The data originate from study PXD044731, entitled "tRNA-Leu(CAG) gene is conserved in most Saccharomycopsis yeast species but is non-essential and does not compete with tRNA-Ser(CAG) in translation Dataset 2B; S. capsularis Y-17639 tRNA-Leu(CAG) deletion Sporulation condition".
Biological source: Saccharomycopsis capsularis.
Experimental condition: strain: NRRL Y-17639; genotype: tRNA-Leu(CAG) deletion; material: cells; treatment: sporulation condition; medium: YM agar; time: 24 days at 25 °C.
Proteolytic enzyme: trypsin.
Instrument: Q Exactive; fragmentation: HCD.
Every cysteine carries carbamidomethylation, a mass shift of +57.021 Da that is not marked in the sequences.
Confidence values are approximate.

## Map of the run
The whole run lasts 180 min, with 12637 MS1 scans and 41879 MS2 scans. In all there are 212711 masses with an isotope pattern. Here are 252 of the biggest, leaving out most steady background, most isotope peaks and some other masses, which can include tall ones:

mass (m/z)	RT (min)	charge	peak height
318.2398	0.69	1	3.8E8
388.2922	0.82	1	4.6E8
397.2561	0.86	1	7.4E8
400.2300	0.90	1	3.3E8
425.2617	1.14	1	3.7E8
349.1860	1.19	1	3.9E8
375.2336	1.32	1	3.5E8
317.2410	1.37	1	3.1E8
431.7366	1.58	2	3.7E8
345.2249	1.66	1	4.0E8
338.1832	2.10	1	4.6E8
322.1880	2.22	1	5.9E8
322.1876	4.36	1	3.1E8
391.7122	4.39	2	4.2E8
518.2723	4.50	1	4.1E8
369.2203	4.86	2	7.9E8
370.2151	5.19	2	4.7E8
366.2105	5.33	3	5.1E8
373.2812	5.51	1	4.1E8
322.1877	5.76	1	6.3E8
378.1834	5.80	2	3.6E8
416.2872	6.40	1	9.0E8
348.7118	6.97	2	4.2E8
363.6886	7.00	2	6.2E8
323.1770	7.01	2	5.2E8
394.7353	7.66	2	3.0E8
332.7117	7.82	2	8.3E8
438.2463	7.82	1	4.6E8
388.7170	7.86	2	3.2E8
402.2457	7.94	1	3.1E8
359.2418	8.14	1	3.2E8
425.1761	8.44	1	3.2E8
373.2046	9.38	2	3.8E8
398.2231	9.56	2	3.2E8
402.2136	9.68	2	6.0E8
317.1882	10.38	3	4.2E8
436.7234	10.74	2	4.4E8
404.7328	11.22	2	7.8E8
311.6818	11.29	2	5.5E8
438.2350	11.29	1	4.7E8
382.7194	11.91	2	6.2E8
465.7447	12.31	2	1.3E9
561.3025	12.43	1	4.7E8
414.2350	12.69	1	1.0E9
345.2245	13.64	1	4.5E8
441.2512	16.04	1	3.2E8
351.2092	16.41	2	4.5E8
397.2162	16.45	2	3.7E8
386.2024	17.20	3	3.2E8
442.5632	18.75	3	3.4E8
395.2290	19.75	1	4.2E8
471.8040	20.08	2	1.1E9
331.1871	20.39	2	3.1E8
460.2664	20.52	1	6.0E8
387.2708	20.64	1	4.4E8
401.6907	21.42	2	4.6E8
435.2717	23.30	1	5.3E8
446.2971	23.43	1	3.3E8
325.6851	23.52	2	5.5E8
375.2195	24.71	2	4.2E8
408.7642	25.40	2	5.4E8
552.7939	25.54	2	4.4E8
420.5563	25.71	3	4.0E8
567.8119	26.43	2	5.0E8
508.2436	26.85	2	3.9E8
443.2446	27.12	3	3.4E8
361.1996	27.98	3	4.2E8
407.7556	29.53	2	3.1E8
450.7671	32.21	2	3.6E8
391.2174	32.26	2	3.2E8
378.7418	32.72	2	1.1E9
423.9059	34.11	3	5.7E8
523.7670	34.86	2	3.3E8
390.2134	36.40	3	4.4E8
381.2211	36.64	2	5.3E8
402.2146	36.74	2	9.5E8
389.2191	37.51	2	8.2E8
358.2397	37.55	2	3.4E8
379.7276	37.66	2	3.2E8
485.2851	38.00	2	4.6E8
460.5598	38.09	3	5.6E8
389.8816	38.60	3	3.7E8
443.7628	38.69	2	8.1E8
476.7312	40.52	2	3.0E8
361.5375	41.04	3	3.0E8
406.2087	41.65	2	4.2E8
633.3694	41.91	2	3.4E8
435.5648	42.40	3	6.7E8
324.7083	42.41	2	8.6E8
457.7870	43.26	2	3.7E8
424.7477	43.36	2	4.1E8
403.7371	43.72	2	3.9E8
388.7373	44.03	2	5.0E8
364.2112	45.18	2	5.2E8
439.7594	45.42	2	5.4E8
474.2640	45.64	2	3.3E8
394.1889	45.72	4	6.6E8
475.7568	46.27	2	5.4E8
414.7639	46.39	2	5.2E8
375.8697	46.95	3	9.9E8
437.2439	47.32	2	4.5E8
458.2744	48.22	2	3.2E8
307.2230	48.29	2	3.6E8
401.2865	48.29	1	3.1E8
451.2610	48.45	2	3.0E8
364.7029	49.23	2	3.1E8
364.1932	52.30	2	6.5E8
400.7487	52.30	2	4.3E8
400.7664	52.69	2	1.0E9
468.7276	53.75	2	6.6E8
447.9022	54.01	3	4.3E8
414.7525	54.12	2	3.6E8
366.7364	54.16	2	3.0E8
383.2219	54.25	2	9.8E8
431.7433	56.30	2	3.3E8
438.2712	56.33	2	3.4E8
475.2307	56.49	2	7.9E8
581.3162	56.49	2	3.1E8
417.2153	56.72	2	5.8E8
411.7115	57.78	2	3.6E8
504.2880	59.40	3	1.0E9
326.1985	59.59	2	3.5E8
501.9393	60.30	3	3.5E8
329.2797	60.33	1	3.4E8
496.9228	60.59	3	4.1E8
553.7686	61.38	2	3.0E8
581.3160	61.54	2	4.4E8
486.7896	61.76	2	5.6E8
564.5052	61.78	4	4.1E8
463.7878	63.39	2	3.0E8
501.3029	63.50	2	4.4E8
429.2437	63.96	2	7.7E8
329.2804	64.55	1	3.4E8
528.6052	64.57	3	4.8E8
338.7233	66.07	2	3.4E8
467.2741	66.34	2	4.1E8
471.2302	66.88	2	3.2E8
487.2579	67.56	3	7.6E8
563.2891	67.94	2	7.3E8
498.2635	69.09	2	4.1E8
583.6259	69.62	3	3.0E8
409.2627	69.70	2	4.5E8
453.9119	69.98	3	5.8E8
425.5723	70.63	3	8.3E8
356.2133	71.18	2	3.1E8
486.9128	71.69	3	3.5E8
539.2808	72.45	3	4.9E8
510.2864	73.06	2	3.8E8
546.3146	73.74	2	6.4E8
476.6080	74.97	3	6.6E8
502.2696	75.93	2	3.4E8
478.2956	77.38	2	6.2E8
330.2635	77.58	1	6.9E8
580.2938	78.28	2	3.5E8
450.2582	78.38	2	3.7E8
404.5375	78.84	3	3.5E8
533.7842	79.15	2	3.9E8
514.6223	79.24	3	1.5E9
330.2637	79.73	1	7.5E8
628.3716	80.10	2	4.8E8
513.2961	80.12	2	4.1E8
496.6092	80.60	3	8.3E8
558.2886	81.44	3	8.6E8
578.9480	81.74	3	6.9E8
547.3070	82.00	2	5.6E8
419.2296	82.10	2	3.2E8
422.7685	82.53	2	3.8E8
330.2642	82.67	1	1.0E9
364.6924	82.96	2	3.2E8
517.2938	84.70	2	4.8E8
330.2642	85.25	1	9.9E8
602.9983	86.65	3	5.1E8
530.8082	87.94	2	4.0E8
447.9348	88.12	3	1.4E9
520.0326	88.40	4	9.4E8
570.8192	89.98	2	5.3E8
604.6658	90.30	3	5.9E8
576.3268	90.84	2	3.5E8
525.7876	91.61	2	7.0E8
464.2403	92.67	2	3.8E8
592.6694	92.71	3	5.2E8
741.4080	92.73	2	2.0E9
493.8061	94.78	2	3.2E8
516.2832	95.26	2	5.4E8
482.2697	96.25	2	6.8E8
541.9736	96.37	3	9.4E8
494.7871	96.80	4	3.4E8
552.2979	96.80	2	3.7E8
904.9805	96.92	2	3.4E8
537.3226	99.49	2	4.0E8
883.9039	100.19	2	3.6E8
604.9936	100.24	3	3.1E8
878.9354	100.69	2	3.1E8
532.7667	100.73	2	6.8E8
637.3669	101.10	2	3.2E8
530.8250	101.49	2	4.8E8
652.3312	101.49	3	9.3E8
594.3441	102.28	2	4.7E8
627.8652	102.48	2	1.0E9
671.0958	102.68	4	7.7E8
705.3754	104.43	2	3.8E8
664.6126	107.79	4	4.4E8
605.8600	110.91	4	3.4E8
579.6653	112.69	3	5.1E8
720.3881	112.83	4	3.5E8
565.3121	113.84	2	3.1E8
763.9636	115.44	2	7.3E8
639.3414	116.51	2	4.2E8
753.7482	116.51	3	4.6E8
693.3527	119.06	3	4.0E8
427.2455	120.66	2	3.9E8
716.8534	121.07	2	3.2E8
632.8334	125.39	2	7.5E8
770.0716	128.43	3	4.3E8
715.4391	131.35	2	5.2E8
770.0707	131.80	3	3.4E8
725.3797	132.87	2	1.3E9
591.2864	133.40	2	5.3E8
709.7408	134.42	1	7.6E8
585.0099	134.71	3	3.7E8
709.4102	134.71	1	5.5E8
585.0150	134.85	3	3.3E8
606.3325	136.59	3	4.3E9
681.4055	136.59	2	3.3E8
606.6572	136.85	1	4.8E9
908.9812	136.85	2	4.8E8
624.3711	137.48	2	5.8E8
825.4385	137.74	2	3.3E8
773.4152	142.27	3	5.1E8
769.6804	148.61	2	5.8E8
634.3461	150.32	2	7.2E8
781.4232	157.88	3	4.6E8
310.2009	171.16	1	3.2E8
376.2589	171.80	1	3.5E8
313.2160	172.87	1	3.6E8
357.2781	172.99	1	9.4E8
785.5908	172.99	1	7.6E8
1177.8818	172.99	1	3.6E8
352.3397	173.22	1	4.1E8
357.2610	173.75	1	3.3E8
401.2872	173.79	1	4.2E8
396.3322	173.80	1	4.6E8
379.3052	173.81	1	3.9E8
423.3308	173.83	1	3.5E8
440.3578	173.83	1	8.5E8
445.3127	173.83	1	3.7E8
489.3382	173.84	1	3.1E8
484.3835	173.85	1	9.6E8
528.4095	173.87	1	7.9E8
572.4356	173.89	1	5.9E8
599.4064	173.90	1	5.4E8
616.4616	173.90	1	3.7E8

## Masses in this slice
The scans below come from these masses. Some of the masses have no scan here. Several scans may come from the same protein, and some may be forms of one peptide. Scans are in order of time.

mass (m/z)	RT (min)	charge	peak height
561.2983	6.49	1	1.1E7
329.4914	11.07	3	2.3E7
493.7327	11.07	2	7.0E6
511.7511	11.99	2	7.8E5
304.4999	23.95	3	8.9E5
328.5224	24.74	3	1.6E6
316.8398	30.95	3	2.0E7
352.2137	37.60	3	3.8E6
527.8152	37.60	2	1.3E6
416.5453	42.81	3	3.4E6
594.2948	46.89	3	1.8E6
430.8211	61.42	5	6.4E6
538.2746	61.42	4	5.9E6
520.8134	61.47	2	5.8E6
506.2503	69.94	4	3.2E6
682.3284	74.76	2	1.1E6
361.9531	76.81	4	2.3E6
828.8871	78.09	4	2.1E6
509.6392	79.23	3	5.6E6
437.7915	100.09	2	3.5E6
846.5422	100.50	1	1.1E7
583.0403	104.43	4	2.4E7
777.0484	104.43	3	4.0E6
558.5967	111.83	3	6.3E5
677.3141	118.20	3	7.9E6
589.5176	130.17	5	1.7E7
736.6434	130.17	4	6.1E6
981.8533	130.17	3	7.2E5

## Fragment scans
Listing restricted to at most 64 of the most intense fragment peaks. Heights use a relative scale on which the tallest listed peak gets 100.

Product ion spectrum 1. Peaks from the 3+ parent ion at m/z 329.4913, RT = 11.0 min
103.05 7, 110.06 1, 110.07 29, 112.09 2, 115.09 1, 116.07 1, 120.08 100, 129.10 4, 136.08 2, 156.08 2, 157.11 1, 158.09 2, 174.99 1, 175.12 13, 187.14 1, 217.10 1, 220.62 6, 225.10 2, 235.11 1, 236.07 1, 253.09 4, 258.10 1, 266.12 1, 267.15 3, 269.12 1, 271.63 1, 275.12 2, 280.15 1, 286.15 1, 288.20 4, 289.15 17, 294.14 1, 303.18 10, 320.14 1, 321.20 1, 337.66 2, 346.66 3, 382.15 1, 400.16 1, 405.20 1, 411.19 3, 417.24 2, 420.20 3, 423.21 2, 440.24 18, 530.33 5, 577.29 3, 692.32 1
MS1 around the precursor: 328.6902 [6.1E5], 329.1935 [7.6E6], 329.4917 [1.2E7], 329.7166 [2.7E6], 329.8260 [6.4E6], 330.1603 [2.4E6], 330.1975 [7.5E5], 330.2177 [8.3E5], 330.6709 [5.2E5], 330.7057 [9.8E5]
Leading candidate: FFDHHQR (high, 99%)
From: Myg1 protein (DASC09_018940, A0AAV5QIL5, Saccharomycopsis crataegensis)
Identified fragments:
110.07,immonium H
112.09,immonium R-NH3
120.08,immonium F
157.11,y1-H2O
158.09,y1-NH3
175.12,y1
220.62,y3^2
225.10,int. DH-CO
253.09,int. DH
266.12,int. HQ
267.15,a2
275.12,int. HH
286.15,y2-NH3
289.15,y4^2
303.18,y2
337.66,y5-H2O^2
346.66,y5^2
400.16,int. FDH
411.19,y6-H2O^2
420.20,y6^2
423.21,y3-NH3
440.24,y3
577.29,y4
692.32,y5

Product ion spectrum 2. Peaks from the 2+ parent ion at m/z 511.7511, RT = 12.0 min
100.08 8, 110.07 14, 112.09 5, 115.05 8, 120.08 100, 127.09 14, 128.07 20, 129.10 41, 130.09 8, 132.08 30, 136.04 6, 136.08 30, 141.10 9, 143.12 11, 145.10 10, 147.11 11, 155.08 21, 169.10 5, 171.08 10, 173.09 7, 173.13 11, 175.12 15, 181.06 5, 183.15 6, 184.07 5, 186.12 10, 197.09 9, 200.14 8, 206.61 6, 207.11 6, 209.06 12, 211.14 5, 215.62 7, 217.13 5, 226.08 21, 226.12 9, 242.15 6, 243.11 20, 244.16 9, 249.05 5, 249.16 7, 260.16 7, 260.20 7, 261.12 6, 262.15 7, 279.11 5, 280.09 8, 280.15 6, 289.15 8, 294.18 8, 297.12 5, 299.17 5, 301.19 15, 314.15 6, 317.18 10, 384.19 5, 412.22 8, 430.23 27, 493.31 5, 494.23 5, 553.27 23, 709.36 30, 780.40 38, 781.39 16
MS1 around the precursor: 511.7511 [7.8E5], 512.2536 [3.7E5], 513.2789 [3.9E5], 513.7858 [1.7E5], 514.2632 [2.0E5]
Leading candidate: NQAGVYQSR (high, 98%)
From: Histidine biosynthesis trifunctional protein (DASC09_061790, A0AAV5QXK7, Saccharomycopsis crataegensis)
Identified fragments:
112.09,immonium R-NH3
136.08,immonium Y
175.12,y1
226.08,b2-NH3
243.11,b2
262.15,y2
297.12,b3-NH3
314.15,b3
553.27,y4
709.36,y6
780.40,y7

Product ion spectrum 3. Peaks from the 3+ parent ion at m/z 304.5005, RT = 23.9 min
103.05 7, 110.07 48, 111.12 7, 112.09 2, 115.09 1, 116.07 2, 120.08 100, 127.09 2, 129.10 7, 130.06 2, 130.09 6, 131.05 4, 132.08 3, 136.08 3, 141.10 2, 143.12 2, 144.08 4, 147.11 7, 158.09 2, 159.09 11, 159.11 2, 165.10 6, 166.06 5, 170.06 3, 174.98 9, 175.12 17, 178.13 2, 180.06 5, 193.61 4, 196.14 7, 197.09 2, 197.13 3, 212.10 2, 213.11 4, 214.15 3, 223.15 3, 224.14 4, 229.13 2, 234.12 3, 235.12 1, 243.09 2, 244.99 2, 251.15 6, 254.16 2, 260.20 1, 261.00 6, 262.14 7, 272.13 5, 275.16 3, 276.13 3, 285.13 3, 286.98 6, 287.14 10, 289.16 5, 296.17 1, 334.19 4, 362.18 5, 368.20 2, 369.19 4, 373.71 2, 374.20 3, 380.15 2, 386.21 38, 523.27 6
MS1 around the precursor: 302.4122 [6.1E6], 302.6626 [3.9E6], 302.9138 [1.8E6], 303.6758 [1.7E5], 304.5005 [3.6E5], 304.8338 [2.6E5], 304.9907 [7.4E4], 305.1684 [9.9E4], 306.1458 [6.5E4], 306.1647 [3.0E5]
Leading candidate: FQLHPNR (high, 98%)
From: Kynurenine 3-monooxygenase (BNA4, A0AAV5QUL6, Saccharomycopsis crataegensis)
Identified fragments:
110.07,immonium H
112.09,immonium R-NH3
120.08,immonium F
158.09,y1-NH3
175.12,y1
193.61,y3^2
212.10,int. PN
223.15,int. LH-CO
235.12,int. HP
251.15,int. LH
262.14,y4^2
272.13,y2-NH3
276.13,b2
289.16,y2
368.20,y3-H2O
369.19,b6^2
374.20,y6-NH3^2
386.21,y3
523.27,y4

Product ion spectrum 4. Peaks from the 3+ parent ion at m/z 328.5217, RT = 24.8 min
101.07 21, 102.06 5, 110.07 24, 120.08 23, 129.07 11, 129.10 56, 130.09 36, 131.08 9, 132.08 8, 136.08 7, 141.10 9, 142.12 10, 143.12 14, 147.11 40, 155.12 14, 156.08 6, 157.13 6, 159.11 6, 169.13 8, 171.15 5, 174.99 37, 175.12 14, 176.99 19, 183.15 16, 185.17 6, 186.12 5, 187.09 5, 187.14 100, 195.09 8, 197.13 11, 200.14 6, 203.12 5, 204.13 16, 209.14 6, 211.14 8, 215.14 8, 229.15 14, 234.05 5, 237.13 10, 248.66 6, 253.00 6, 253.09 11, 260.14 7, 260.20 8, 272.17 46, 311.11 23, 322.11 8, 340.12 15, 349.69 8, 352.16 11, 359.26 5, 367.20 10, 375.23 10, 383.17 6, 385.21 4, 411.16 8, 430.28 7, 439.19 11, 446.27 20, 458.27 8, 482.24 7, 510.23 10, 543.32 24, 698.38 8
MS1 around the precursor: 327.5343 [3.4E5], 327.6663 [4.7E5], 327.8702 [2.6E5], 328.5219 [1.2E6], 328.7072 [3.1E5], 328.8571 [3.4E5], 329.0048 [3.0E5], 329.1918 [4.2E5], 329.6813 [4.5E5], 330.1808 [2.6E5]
Leading candidate: TIASDHVLK (high, 99%)
From: Negative cofactor 2 transcription regulator complex subunit (DASC09_038490, A0AAV5QQ32, Saccharomycopsis crataegensis)
Identified fragments:
110.07,immonium H
129.10,y1-H2O
130.09,y1-NH3
147.11,y1
187.14,a2
197.13,b2-H2O
215.14,b2
248.66,y4^2
260.20,y2
322.11,int. SDH-H2O
340.12,int. SDH
349.69,y6^2
352.16,int. DHV
359.26,y3
385.21,y7^2
411.16,int. ASDH
439.19,int. SDHV
698.38,y6

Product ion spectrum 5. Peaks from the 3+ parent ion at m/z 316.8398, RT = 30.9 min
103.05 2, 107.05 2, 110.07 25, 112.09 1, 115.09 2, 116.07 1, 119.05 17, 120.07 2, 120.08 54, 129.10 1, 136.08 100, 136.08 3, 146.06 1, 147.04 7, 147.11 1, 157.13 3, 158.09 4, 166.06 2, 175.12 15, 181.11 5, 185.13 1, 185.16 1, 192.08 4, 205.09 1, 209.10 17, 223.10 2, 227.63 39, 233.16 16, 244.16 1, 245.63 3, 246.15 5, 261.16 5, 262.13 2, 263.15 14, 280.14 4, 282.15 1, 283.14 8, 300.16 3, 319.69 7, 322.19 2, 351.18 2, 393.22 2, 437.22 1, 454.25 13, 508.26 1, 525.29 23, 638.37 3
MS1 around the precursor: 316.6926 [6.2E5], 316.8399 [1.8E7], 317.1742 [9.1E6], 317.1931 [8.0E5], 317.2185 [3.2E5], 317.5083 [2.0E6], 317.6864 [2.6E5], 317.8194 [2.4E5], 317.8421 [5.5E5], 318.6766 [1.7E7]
Leading candidate: YFLAHAAR (high, 99%)
From: Zuotin (DASC09_007450, A0AAV5QG43, Saccharomycopsis crataegensis)
Identified fragments:
110.07,immonium H
112.09,immonium R-NH3
120.08,immonium F
136.08,immonium Y
157.13,int. LA-CO
158.09,y1-NH3
175.12,y1
181.11,int. AH-CO
185.13,int. LA
209.10,int. AH
227.63,y4^2
233.16,int. FL-CO
246.15,y2
261.16,int. FL
263.15,y5^2
280.14,int. AHA
283.14,a2
300.16,y3-NH3
319.69,y6^2
322.19,int. LAH
351.18,int. AHAA
393.22,y7^2
437.22,y4-NH3
454.25,y4
508.26,y5-NH3
525.29,y5
638.37,y6

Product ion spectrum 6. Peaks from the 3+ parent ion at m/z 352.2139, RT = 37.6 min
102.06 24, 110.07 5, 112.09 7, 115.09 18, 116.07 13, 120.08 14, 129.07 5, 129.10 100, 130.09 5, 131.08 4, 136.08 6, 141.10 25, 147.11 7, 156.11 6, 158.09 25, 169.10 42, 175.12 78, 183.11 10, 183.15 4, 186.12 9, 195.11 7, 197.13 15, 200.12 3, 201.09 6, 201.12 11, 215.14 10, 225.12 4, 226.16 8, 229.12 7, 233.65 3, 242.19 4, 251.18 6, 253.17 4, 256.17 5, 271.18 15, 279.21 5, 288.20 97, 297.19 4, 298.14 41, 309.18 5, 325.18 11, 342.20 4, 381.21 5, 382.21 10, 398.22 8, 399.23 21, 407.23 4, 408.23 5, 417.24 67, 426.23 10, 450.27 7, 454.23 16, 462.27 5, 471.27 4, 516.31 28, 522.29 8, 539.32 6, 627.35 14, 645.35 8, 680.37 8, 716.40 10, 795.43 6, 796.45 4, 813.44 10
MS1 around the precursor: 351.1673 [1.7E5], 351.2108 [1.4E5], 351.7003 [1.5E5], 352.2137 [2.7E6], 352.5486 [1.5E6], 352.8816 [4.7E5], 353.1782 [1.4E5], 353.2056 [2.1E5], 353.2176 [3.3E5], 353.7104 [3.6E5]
Leading candidate: LKPAEVELR (high, 99%)
From: Erv25 protein (DASC09_051380, A0AAV5QUK0, Saccharomycopsis crataegensis)
Identified fragments:
102.06,immonium E
112.09,immonium R-NH3
141.10,int. PA-CO
158.09,y1-NH3
169.10,int. PA
175.12,y1
197.13,b4-NH3^2
200.12,y3-H2O^2
201.09,int. AE
201.12,int. EV-CO
226.16,int. KP
229.12,int. EV
242.19,b2
271.18,y2-NH3
288.20,y2
297.19,int. KPA
298.14,int. PAE
342.20,int. VEL
398.22,y7-H2O^2
399.23,y3-H2O
407.23,y7^2
417.24,y3
426.23,int. KPAE
462.27,y8-H2O^2
471.27,y8^2
516.31,y4
522.29,b5-NH3
539.32,b5
627.35,y5-H2O
645.35,y5
716.40,y6
795.43,y7-H2O
813.44,y7

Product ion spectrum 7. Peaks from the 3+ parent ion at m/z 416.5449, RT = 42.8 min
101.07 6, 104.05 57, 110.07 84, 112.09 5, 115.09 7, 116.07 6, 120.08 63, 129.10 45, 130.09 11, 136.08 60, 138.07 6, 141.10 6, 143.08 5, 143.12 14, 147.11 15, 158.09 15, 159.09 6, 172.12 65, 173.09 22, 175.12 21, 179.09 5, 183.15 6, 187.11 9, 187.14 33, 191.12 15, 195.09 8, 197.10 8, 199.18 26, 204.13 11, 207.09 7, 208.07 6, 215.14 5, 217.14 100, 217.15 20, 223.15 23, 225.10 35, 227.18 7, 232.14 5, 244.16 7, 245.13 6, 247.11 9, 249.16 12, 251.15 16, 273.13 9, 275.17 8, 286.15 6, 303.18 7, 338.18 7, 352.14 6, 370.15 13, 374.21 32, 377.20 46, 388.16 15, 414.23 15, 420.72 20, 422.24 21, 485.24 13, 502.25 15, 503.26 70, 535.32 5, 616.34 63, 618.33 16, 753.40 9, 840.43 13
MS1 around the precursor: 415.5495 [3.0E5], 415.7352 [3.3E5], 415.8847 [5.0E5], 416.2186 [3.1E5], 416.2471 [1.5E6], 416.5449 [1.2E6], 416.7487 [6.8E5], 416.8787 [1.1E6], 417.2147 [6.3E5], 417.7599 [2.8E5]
Leading candidate: MIYSHIEAAGR (high, 99%)
From: DNA-directed RNA polymerase III subunit RPC6 (DASC09_057740, A0AAV5QW82, Saccharomycopsis crataegensis)
Identified fragments:
104.05,immonium M
110.07,immonium H
112.09,immonium R-NH3
115.09,int. AA-CO
136.08,immonium Y
143.08,int. AA
158.09,y1-NH3
175.12,y1
197.10,int. SH-CO
207.09,int. SH-H2O
217.14,a2
223.15,int. HI-CO
225.10,int. SH
232.14,y2
245.13,b2
251.15,int. HI
303.18,y3
338.18,int. SHI
370.15,int. YSH-H2O
374.21,y4
377.20,y7^2
388.16,int. YSH
420.72,y8^2
485.24,y5-H2O
502.25,y9^2
503.26,y5
616.34,y6
753.40,y7
840.43,y8

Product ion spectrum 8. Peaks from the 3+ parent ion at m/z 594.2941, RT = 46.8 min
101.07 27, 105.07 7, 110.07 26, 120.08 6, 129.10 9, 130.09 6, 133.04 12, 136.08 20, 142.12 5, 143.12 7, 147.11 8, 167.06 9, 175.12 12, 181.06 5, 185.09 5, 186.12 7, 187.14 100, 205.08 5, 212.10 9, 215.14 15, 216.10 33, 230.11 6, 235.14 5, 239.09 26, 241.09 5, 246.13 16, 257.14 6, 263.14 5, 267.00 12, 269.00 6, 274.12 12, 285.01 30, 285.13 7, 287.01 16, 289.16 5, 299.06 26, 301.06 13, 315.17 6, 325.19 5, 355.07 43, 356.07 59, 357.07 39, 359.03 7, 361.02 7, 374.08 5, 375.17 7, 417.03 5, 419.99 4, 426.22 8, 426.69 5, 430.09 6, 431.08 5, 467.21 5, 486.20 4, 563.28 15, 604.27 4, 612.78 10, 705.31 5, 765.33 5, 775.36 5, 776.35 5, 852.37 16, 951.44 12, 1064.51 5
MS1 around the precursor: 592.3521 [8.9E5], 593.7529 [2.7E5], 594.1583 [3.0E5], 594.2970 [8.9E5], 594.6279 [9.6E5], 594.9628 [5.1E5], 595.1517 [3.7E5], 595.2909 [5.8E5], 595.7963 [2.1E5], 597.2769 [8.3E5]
Leading candidate: TLQTICIVSSDHHNR (high, 99%)
From: TATA-binding protein-associated factor mot1 (DASC09_050900, A0AAV5QS71, Saccharomycopsis crataegensis)
Identified fragments:
101.07,immonium Q
110.07,immonium H
133.04,immonium C(cam)
175.12,y1
187.14,a2
215.14,b2
289.16,y2
325.19,b3-H2O
375.17,int. TIC
426.22,y3
426.69,y7^2
467.21,y8-H2O^2
563.28,y4
604.27,y10-NH3^2
612.78,y10^2
765.33,y6
775.36,y13-NH3^2
852.37,y7
951.44,y8
1064.51,y9

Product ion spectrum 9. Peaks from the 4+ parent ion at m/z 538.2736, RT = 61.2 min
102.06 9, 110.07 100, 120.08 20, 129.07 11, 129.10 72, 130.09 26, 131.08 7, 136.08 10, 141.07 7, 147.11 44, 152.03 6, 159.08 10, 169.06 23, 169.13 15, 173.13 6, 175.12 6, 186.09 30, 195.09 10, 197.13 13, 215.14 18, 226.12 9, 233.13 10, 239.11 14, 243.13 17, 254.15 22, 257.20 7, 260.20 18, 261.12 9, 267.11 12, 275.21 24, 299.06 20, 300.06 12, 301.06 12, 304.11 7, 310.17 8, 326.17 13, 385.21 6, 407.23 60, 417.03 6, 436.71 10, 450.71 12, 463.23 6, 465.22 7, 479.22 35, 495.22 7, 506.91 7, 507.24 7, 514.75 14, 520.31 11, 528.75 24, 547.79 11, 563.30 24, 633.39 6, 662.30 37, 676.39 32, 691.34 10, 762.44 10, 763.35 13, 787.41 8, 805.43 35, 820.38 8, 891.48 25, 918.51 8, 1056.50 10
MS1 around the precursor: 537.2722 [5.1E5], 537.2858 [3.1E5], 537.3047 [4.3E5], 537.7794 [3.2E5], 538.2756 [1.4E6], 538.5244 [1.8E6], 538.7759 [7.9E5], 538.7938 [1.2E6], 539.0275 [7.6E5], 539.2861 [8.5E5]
Leading candidate: RFGWDTHGVPVEHEIDKK (high, 99%)
From: Isoleucine--tRNA ligase, cytoplasmic (DASC09_033390, A0AAV5QNI8, Saccharomycopsis crataegensis)
Identified fragments:
102.06,immonium E
110.07,immonium H
120.08,immonium F
129.10,y1-H2O
130.09,y1-NH3
147.11,y1
254.15,int. GVP
257.20,y2-H2O
275.21,y2
326.17,int. PVE
385.21,y6^2
450.71,b7^2
463.23,int. PVEH
479.22,b8^2
495.22,int. VEHE
506.91,b13^3
507.24,b13^3 13C
528.75,b9^2
547.79,y9^2
662.30,b5
691.34,b12^2
763.35,b6
1056.50,b9

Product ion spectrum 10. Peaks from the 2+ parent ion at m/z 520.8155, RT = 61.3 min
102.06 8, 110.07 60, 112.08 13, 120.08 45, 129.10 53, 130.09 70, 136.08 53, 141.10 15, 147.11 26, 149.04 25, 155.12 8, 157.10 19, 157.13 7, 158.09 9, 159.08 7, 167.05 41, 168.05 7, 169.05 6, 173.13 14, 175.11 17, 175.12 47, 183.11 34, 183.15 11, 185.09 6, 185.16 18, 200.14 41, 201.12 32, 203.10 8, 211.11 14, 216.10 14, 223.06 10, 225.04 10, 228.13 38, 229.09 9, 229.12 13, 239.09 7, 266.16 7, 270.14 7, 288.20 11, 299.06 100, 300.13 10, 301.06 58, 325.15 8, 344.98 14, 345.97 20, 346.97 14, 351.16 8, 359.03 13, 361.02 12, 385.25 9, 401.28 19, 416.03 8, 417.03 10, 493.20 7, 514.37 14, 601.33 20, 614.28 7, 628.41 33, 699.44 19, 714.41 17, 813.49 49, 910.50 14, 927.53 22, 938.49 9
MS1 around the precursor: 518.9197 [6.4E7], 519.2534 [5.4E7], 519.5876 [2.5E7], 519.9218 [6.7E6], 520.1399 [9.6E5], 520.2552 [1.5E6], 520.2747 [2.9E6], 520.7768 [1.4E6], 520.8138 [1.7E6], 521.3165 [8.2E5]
Leading candidate: INNANILLR (high, 99%)
From: Class E vacuolar protein-sorting machinery protein HSE1 (DASC09_025430, A0AAV5QM31, Saccharomycopsis crataegensis)
Identified fragments:
158.09,y1-NH3
175.12,y1
200.14,a2
211.11,b2-NH3
228.13,b2
288.20,y2
300.13,int. NNA
325.15,b3-NH3
401.28,y3
514.37,y4
628.41,y5
699.44,y6
813.49,y7
910.50,y8-NH3
927.53,y8

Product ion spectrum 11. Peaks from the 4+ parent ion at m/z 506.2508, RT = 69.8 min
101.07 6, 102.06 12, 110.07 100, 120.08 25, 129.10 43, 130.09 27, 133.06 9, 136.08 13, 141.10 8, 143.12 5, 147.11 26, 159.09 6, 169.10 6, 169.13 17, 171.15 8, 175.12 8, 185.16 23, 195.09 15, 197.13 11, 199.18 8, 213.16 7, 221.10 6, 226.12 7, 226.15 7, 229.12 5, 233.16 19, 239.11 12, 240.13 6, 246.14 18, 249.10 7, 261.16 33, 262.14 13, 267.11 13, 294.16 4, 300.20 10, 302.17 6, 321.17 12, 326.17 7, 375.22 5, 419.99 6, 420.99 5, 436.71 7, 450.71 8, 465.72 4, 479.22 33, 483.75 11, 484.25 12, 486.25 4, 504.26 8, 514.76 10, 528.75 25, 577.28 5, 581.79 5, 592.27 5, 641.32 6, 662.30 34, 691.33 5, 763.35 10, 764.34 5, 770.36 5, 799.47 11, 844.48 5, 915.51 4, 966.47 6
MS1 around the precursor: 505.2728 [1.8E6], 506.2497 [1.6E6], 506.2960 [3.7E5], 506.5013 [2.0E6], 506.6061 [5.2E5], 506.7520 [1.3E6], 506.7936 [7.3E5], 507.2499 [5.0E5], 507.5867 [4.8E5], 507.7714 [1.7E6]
Compared with scan 9, the neutral mass is about 128.09 Da lighter. The peaks in common include scan 9's b5, b6, b7^2, b8^2, b9^2, b12^2 and y1. Shifted by that mass, divided by the ion's charge: scan 9's y6^2 to 321.17 (y5^2 here), y9^2 to 483.75 (y8^2 here).
Leading candidate: RFGWDTHGVPVEHEIDK (high, 99%)
From: Isoleucine--tRNA ligase, cytoplasmic (DASC09_033390, A0AAV5QNI8, Saccharomycopsis crataegensis)
Identified fragments:
102.06,immonium E
110.07,immonium H
120.08,immonium F
129.10,y1-H2O
130.09,y1-NH3
147.11,y1
159.09,immonium W
169.13,int. VP-CO
195.09,int. HG
197.13,int. VP
221.10,int. TH-H2O
229.12,int. VE
239.11,int. TH
249.10,int. EH-H2O
262.14,y2
267.11,int. EH
294.16,int. HGV
321.17,y5^2
326.17,int. PVE
375.22,y3
450.71,b7^2
479.22,b8^2
483.75,y8^2
484.25,y8^2 13C
486.25,y4-H2O
504.26,y4
528.75,b9^2
577.28,b10^2
592.27,int. PVEHE
641.32,y5
662.30,b5
691.33,b12^2
763.35,b6
770.36,y6
966.47,y8

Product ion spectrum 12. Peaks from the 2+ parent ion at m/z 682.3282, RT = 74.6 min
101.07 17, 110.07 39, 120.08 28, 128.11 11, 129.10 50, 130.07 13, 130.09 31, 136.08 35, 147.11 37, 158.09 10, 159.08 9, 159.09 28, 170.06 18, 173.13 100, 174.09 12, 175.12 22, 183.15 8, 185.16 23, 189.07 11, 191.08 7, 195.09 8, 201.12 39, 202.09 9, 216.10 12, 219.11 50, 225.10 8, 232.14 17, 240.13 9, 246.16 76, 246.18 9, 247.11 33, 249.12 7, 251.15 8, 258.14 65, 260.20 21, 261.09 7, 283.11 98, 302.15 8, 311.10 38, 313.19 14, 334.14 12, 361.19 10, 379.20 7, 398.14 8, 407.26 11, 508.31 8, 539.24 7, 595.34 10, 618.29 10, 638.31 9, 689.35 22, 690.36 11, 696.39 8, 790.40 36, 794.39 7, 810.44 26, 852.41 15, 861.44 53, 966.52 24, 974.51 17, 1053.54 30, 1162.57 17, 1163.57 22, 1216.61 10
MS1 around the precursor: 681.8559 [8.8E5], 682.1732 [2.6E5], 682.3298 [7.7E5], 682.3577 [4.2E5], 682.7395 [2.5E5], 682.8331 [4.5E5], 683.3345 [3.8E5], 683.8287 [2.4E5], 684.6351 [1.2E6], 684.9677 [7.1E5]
Leading candidate: M[Oxidation]YSGVNTSTFLK (high, 99%)
From: Histidine biosynthesis trifunctional protein (DASC09_061790, A0AAV5QXK7, Saccharomycopsis crataegensis)
Identified fragments:
120.08,immonium F
129.10,y1-H2O
130.09,y1-NH3
136.08,immonium Y
147.11,y1
247.11,b2-CH4SO
260.20,y2
283.11,a2
311.10,b2
334.14,b3-CH4SO
398.14,b3
407.26,y3
508.31,y4
595.34,y5
696.39,y6
810.44,y7
966.52,y9
1053.54,y10
1216.61,y11

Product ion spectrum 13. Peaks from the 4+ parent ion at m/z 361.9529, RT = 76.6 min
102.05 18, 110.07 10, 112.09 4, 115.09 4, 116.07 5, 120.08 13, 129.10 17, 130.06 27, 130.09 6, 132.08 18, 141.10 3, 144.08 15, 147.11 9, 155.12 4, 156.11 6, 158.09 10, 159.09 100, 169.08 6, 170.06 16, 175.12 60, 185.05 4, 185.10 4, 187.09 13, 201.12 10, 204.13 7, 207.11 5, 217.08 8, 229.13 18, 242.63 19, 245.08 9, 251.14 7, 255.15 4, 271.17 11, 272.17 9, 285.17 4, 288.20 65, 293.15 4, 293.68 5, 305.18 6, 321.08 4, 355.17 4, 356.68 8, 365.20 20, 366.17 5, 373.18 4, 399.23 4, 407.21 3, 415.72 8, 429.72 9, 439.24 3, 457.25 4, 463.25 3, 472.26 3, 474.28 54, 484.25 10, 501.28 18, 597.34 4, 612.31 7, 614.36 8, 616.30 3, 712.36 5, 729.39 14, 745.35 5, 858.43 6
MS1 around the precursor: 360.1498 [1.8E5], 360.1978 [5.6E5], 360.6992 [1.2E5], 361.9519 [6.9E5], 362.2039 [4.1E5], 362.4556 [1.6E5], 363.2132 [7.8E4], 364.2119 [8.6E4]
Leading candidate: TWQSILEKGGGLR (very low, 25%)
From: DNA-directed RNA polymerase III subunit RPC6 (DASC09_057740, A0AAV5QW82, Saccharomycopsis crataegensis), if the peptide is right
Identified fragments:
102.05,immonium E
112.09,immonium R-NH3
158.09,y1-NH3
159.09,immonium W
175.12,y1
271.17,y2-NH3
288.20,y2
616.30,b5
712.36,b6-NH3
729.39,b6
858.43,b7

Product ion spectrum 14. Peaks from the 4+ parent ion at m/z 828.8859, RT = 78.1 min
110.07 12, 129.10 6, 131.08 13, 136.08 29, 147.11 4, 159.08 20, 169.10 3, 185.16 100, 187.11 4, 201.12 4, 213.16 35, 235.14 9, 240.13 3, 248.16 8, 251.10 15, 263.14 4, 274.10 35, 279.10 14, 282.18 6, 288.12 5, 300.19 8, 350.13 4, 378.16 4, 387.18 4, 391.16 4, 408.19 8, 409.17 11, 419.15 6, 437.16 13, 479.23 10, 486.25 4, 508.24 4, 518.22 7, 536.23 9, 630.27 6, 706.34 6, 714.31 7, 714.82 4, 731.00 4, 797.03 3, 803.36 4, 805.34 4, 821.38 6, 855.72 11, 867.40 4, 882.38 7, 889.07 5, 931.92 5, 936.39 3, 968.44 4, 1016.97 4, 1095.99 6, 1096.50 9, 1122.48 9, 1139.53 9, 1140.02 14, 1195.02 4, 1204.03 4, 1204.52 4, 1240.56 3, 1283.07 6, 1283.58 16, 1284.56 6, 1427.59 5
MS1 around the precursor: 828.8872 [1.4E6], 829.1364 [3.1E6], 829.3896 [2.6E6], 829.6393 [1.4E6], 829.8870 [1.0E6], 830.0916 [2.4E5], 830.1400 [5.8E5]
Leading candidate: VISADYVSAESGTGIVHQAPAHGEDDNIACTK (high, 99%)
From: Isoleucine--tRNA ligase, cytoplasmic (DASC09_033390, A0AAV5QNI8, Saccharomycopsis crataegensis)
Identified fragments:
110.07,immonium H
129.10,y1-H2O
131.08,int. SA-CO
136.08,immonium Y
147.11,y1
159.08,int. SA
169.10,int. AP
185.16,a2
187.11,int. VS
201.12,int. IS
213.16,b2
235.14,int. YV-CO
240.13,int. APA
248.16,y2
251.10,int. DY-CO
263.14,int. YV
274.10,int. SAD
279.10,int. DY
282.18,b3-H2O
288.12,int. SAE
300.19,b3
350.13,int. ADY
378.16,int. DYV
387.18,int. ISAD
391.16,y3-NH3
408.19,y3
437.16,int. SADY
479.23,y4
486.25,b5
630.27,y11^2
706.34,y6
714.31,y13^2
731.00,y21^3
803.36,y7-H2O
805.34,y15-NH3^2
821.38,y7
855.72,y25^3
882.38,y16^2
931.92,y17^2
936.39,y8
1016.97,y19^2
1095.99,y21^2
1096.50,y21^2 13C
1122.48,y10
1139.53,y22^2
1195.02,y23-H2O^2
1204.03,y23^2
1283.07,y25^2
1427.59,y13

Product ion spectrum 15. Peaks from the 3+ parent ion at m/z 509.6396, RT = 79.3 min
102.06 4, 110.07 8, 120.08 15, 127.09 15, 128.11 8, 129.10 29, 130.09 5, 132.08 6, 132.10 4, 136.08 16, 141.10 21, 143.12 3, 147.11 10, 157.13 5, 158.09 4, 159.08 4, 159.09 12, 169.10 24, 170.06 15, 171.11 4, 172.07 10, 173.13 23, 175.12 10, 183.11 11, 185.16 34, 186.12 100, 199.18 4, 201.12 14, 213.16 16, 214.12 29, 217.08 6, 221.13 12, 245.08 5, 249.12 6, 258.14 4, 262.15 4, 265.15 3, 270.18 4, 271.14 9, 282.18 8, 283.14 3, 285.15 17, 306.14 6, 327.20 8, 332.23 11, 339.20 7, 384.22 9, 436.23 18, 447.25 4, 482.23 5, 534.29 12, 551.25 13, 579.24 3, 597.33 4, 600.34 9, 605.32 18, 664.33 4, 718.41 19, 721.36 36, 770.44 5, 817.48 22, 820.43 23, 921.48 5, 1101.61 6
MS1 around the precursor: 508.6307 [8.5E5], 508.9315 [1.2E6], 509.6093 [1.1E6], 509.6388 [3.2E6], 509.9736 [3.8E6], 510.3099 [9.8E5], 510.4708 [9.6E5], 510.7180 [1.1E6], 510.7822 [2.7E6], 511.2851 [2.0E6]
Leading candidate: NVIVNGIVLASDGKK (fairly high, 90%)
From: Isoleucine--tRNA ligase, cytoplasmic (DASC09_033390, A0AAV5QNI8, Saccharomycopsis crataegensis)
Identified fragments:
129.10,y1-H2O
130.09,y1-NH3
147.11,y1
186.12,a2
214.12,b2
270.18,int. GIV
271.14,int. VNG
285.15,int. NGI
327.20,b3
332.23,y3
384.22,int. IVNG
447.25,y4
534.29,y5
597.33,b6
605.32,y6
718.41,y7
817.48,y8

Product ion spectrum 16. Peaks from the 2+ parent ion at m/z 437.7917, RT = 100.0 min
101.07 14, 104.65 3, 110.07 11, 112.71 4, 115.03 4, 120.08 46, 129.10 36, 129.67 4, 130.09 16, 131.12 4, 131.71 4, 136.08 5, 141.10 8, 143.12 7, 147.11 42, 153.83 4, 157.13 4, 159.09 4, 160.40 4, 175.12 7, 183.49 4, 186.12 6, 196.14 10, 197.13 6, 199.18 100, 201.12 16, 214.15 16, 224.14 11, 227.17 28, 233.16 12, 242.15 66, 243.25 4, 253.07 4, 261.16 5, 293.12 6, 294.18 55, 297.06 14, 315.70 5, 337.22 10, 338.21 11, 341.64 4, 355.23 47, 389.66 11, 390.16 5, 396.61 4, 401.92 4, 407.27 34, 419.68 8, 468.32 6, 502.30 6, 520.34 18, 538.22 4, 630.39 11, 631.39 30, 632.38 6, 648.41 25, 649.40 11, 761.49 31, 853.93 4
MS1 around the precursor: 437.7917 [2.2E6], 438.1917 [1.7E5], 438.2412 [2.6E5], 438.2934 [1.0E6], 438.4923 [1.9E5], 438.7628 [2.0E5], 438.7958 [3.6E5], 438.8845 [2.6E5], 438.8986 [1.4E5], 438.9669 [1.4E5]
Leading candidate: IIQLFLK (fairly high, 95%)
From: F-box domain-containing protein (DASC09_037240, A0AAV5QNS6, Saccharomycopsis crataegensis)
Identified fragments:
101.07,immonium Q
120.08,immonium F
129.10,y1-H2O
130.09,y1-NH3
147.11,y1
199.18,a2
214.15,int. IQ-CO
227.17,b2
233.16,int. LF-CO
242.15,int. IQ
261.16,int. LF
337.22,b3-H2O
338.21,b3-NH3
355.23,b3
407.27,y3
468.32,b4
502.30,int. IQLF
520.34,y4
631.39,y5-NH3
648.41,y5
761.49,y6

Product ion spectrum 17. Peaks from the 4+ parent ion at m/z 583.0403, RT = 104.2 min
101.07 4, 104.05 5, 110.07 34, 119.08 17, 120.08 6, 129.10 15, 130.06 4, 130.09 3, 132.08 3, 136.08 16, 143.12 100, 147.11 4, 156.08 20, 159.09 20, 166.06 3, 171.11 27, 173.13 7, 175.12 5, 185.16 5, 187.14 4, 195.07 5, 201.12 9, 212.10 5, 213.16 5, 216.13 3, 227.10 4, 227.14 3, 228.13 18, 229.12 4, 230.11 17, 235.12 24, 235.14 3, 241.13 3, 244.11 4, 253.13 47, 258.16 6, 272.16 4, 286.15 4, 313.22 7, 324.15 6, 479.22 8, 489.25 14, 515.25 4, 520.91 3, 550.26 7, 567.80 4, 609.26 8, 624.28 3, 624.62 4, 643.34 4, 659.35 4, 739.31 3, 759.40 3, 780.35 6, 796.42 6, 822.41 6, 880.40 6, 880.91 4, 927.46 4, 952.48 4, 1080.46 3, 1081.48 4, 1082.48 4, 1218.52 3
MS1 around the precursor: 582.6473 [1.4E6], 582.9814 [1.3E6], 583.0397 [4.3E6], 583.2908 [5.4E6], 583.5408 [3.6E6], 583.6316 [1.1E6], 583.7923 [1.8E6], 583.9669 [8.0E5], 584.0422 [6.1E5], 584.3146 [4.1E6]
Leading candidate: GLGITQSLGWVHYETHAPEPH (high, 99%)
From: Cyclin-dependent kinases regulatory subunit (DASC09_017630, A0AAV5QJW8, Saccharomycopsis crataegensis)
Identified fragments:
101.07,immonium Q
110.07,immonium H
136.08,immonium Y
143.12,a2
156.08,y1
159.09,immonium W
171.11,b2
173.13,int. SL-CO
201.12,int. SL
212.10,int. TQ-H2O
227.10,int. PE
228.13,b3
230.11,int. TQ
235.12,y2-H2O
244.11,int. GW
253.13,y2
258.16,int. WV-CO
272.16,int. GIT
286.15,int. WV
324.15,int. PEP
479.22,y4
550.26,y5
609.26,y10^2
780.35,y13^2
880.40,y15^2
1080.46,y9

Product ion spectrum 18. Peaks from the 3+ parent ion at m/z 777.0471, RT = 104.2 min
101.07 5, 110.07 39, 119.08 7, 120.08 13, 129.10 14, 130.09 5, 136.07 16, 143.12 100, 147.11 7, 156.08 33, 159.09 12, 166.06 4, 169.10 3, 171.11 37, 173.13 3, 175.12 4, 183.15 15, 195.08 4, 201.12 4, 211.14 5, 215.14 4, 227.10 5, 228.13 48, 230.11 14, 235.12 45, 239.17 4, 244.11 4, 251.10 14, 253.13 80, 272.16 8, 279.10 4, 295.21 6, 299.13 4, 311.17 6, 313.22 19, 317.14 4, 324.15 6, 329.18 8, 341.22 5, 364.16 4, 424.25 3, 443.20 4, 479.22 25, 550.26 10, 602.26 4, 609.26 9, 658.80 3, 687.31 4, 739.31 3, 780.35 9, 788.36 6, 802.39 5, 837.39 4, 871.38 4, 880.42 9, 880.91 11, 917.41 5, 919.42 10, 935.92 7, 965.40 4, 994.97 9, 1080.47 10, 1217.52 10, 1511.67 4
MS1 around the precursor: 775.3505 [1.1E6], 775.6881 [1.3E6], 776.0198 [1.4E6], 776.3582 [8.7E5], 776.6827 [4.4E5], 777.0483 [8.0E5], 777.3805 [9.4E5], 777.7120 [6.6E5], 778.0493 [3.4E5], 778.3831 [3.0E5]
The same neutral mass as scan 17, at another charge and at about the same time. The peaks in common include scan 17's y1, y2, y4, y5, y9, y10^2, y13^2 and y15^2.
Leading candidate: GLGITQSLGWVHYETHAPEPH (high, 99%)
From: Cyclin-dependent kinases regulatory subunit (DASC09_017630, A0AAV5QJW8, Saccharomycopsis crataegensis)
Identified fragments:
101.07,immonium Q
110.07,immonium H
136.07,immonium Y
143.12,a2
156.08,y1
159.09,immonium W
169.10,int. AP
171.11,b2
173.13,int. SL-CO
201.12,int. SL
215.14,int. IT
227.10,int. PE
228.13,b3
230.11,int. TQ
235.12,y2-H2O
244.11,int. GW
253.13,y2
272.16,int. GIT
299.13,int. TQS-H2O
311.17,int. QSL-H2O
313.22,a4
317.14,int. TQS
324.15,int. PEP
329.18,int. QSL
341.22,b4
364.16,y3-H2O
424.25,b5-H2O
479.22,y4
550.26,y5
609.26,y10^2
658.80,y11^2
687.31,y6
780.35,y13^2
788.36,y7
880.42,y15^2
880.91,y15^2 13C
917.41,y8
935.92,y16-NH3^2
994.97,y17^2
1080.47,y9
1217.52,y10

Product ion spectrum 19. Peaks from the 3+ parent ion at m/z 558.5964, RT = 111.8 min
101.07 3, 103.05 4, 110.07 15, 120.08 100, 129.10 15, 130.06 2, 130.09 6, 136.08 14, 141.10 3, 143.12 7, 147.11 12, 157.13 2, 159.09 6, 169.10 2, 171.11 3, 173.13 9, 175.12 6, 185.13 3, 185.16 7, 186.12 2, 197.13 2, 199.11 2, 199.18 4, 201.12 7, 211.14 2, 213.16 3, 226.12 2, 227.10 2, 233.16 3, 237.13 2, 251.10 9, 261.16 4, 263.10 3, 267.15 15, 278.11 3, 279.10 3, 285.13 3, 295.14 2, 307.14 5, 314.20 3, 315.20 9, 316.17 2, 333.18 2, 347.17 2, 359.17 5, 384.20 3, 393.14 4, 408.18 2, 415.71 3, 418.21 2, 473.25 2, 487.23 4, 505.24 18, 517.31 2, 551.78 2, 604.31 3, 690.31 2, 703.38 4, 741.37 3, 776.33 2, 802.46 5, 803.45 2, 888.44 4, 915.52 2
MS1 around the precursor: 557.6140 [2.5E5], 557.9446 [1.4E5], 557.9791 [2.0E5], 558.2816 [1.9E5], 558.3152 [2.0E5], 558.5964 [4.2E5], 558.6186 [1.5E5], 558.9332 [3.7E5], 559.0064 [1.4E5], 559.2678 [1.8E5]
Leading candidate: FFDYNVFHVPTCK (high, 99%)
From: Hydroxymethylglutaryl-CoA synthase (DASC09_005940, A0AAV5QFY5, Saccharomycopsis crataegensis)
Identified fragments:
110.07,immonium H
120.08,immonium F
129.10,y1-H2O
130.09,y1-NH3
136.08,immonium Y
147.11,y1
171.11,int. PT-CO
197.13,int. VP
199.11,int. PT
237.13,int. HV
251.10,int. DY-CO
263.10,int. FD
267.15,a2
278.11,int. YN
279.10,int. DY
285.13,int. FH
295.14,b2
307.14,y2
384.20,int. VFH
393.14,int. DYN
487.23,y4-H2O
505.24,y4
604.31,y5
690.31,y11^2
741.37,y6
888.44,y7

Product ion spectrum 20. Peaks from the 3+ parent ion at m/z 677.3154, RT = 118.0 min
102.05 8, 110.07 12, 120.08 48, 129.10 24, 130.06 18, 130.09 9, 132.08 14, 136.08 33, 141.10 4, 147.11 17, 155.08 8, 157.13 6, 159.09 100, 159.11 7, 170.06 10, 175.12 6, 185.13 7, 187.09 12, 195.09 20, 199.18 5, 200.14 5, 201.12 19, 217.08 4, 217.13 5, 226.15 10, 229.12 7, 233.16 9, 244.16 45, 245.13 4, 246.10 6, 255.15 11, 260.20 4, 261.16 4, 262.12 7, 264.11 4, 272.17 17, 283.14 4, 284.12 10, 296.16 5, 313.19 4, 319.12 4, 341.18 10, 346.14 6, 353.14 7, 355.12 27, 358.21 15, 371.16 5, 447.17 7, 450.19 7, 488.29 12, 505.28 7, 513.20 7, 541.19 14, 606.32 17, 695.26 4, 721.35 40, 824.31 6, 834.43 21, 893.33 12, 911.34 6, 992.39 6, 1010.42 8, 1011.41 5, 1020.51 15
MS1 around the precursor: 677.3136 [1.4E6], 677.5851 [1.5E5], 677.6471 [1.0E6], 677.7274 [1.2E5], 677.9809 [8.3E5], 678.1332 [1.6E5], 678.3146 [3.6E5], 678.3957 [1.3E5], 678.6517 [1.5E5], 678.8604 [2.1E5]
Leading candidate: GHCWPGESVWIDTFNPK (high, 99%)
From: Glucosidase II subunit alpha (DASC09_049360, A0AAV5QSW3, Saccharomycopsis crataegensis)
Identified fragments:
102.05,immonium E
110.07,immonium H
120.08,immonium F
129.10,y1-H2O
130.09,y1-NH3
147.11,y1
155.08,int. PG
159.09,immonium W
195.09,b2
201.12,int. ID-CO
217.08,int. ES
226.15,y2-H2O
229.12,int. ID
244.16,y2
262.12,int. FN
284.12,int. PGE
341.18,y3-NH3
355.12,b3
358.21,y3
371.16,int. PGES
447.17,b8-H2O^2
505.28,y4
513.20,a4
541.19,b4
606.32,y5
695.26,b6
721.35,y6
824.31,b7
834.43,y7
893.33,b8-H2O
911.34,b8
992.39,b9-H2O
1010.42,b9
1020.51,y8

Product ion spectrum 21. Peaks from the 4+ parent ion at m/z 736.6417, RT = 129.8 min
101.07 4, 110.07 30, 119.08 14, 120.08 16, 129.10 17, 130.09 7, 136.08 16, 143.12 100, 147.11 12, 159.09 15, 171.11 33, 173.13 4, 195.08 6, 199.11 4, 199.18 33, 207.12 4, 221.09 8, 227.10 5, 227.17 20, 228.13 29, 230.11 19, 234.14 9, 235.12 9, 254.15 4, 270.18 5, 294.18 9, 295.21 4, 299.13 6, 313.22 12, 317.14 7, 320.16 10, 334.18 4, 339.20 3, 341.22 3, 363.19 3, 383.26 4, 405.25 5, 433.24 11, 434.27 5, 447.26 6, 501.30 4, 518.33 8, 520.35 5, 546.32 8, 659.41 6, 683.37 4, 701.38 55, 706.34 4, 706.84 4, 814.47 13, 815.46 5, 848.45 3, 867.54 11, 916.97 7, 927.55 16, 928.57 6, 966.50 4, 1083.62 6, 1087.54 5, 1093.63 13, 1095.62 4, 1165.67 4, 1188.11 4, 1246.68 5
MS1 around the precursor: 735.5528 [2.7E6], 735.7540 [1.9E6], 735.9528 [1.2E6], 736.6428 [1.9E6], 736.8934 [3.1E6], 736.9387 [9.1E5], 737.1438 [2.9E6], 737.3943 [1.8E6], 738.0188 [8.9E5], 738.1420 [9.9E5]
Against scan 17, the neutral mass is about 614.41 Da heavier. Recurring here: that scan's b2 and b3. Moved by the same mass: scan 17's y2 to 867.54 (y7 here), y4 to 1093.63 (y9 here).
Leading candidate: GLGITQSLGWVHYETHAPEPHILLFK (fairly high, 90%)
From: Cyclin-dependent kinases regulatory subunit (DASC09_017630, A0AAV5QJW8, Saccharomycopsis crataegensis)
Identified fragments:
101.07,immonium Q
110.07,immonium H
120.08,immonium F
129.10,y1-H2O
130.09,y1-NH3
136.08,immonium Y
143.12,a2
147.11,y1
159.09,immonium W
171.11,b2
199.11,int. PE-CO
199.18,int. IL-CO
207.12,int. PH-CO
227.10,int. PE
227.17,int. IL
228.13,b3
230.11,int. TQ
235.12,int. PH
294.18,y2
299.13,int. TQS-H2O
313.22,a4
317.14,int. TQS
341.22,b4
434.27,y7^2
520.35,y4
867.54,y7
1087.54,b20^2
1093.63,y9

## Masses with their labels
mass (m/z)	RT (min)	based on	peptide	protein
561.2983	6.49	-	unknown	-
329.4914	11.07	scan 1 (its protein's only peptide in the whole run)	FFDHHQR	Myg1 protein (A0AAV5QIL5) (rests on one peptide)
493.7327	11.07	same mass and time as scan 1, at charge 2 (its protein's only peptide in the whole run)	FFDHHQR	Myg1 protein (A0AAV5QIL5) (rests on one peptide)
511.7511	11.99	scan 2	NQAGVYQSR	Histidine biosynthesis trifunctional protein (A0AAV5QXK7)
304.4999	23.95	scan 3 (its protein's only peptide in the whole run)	FQLHPNR	BNA4 (rests on one peptide)
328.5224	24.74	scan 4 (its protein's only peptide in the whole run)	TIASDHVLK	Negative cofactor 2 transcription regulator complex subunit (A0AAV5QQ32) (rests on one peptide)
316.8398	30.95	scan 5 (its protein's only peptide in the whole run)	YFLAHAAR	Zuotin (A0AAV5QG43) (rests on one peptide)
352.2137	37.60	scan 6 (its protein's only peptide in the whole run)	LKPAEVELR	Erv25 protein (A0AAV5QUK0) (rests on one peptide)
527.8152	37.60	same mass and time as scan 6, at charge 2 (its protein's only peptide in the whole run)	LKPAEVELR	Erv25 protein (A0AAV5QUK0) (rests on one peptide)
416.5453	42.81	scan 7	MIYSHIEAAGR	DNA-directed RNA polymerase III subunit RPC6 (A0AAV5QW82)
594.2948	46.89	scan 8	TLQTICIVSSDHHNR	TATA-binding protein-associated factor mot1 (A0AAV5QS71)
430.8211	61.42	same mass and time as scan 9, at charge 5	RFGWDTHGVPVEHEIDKK	Isoleucine--tRNA ligase, cytoplasmic (A0AAV5QNI8)
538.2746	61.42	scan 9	RFGWDTHGVPVEHEIDKK	Isoleucine--tRNA ligase, cytoplasmic (A0AAV5QNI8)
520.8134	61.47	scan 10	INNANILLR	Class E vacuolar protein-sorting machinery protein HSE1 (A0AAV5QM31)
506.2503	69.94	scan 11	RFGWDTHGVPVEHEIDK	Isoleucine--tRNA ligase, cytoplasmic (A0AAV5QNI8)
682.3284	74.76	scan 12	M[Oxidation]YSGVNTSTFLK	Histidine biosynthesis trifunctional protein (A0AAV5QXK7)
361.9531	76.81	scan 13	TWQSILEKGGGLR (only a guess)	DNA-directed RNA polymerase III subunit RPC6 (A0AAV5QW82), if the peptide is right
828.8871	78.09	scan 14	VISADYVSAESGTGIVHQAPAHGEDDNIACTK	Isoleucine--tRNA ligase, cytoplasmic (A0AAV5QNI8)
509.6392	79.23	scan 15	NVIVNGIVLASDGKK	Isoleucine--tRNA ligase, cytoplasmic (A0AAV5QNI8)
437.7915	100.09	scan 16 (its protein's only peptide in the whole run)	IIQLFLK	F-box domain-containing protein (A0AAV5QNS6) (rests on one peptide)
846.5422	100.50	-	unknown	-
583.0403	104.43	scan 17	GLGITQSLGWVHYETHAPEPH	Cyclin-dependent kinases regulatory subunit (A0AAV5QJW8)
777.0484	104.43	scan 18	GLGITQSLGWVHYETHAPEPH	Cyclin-dependent kinases regulatory subunit (A0AAV5QJW8)
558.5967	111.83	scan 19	FFDYNVFHVPTCK	Hydroxymethylglutaryl-CoA synthase (A0AAV5QFY5)
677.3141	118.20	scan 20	GHCWPGESVWIDTFNPK	Glucosidase II subunit alpha (A0AAV5QSW3)
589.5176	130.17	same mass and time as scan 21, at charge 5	GLGITQSLGWVHYETHAPEPHILLFK	Cyclin-dependent kinases regulatory subunit (A0AAV5QJW8)
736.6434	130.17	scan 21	GLGITQSLGWVHYETHAPEPHILLFK	Cyclin-dependent kinases regulatory subunit (A0AAV5QJW8)
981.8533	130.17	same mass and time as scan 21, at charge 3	GLGITQSLGWVHYETHAPEPHILLFK	Cyclin-dependent kinases regulatory subunit (A0AAV5QJW8)

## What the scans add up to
- Scans 2 and 12: 2 peptides of Histidine biosynthesis trifunctional protein (DASC09_061790, A0AAV5QXK7, Saccharomycopsis crataegensis). These scans cover residues 215-223 and 786-797 of its 842 residues.
- Scans 9, 11, 14 and 15: 4 peptides of Isoleucine--tRNA ligase, cytoplasmic (DASC09_033390, A0AAV5QNI8, Saccharomycopsis crataegensis). These scans cover residues 83-100, 310-341 and 589-603 of its 1074 residues.
- Scans 17, 18 and 21: 2 peptides of Cyclin-dependent kinases regulatory subunit (DASC09_017630, A0AAV5QJW8, Saccharomycopsis crataegensis). These scans cover residues 71-96 of its 100 residues.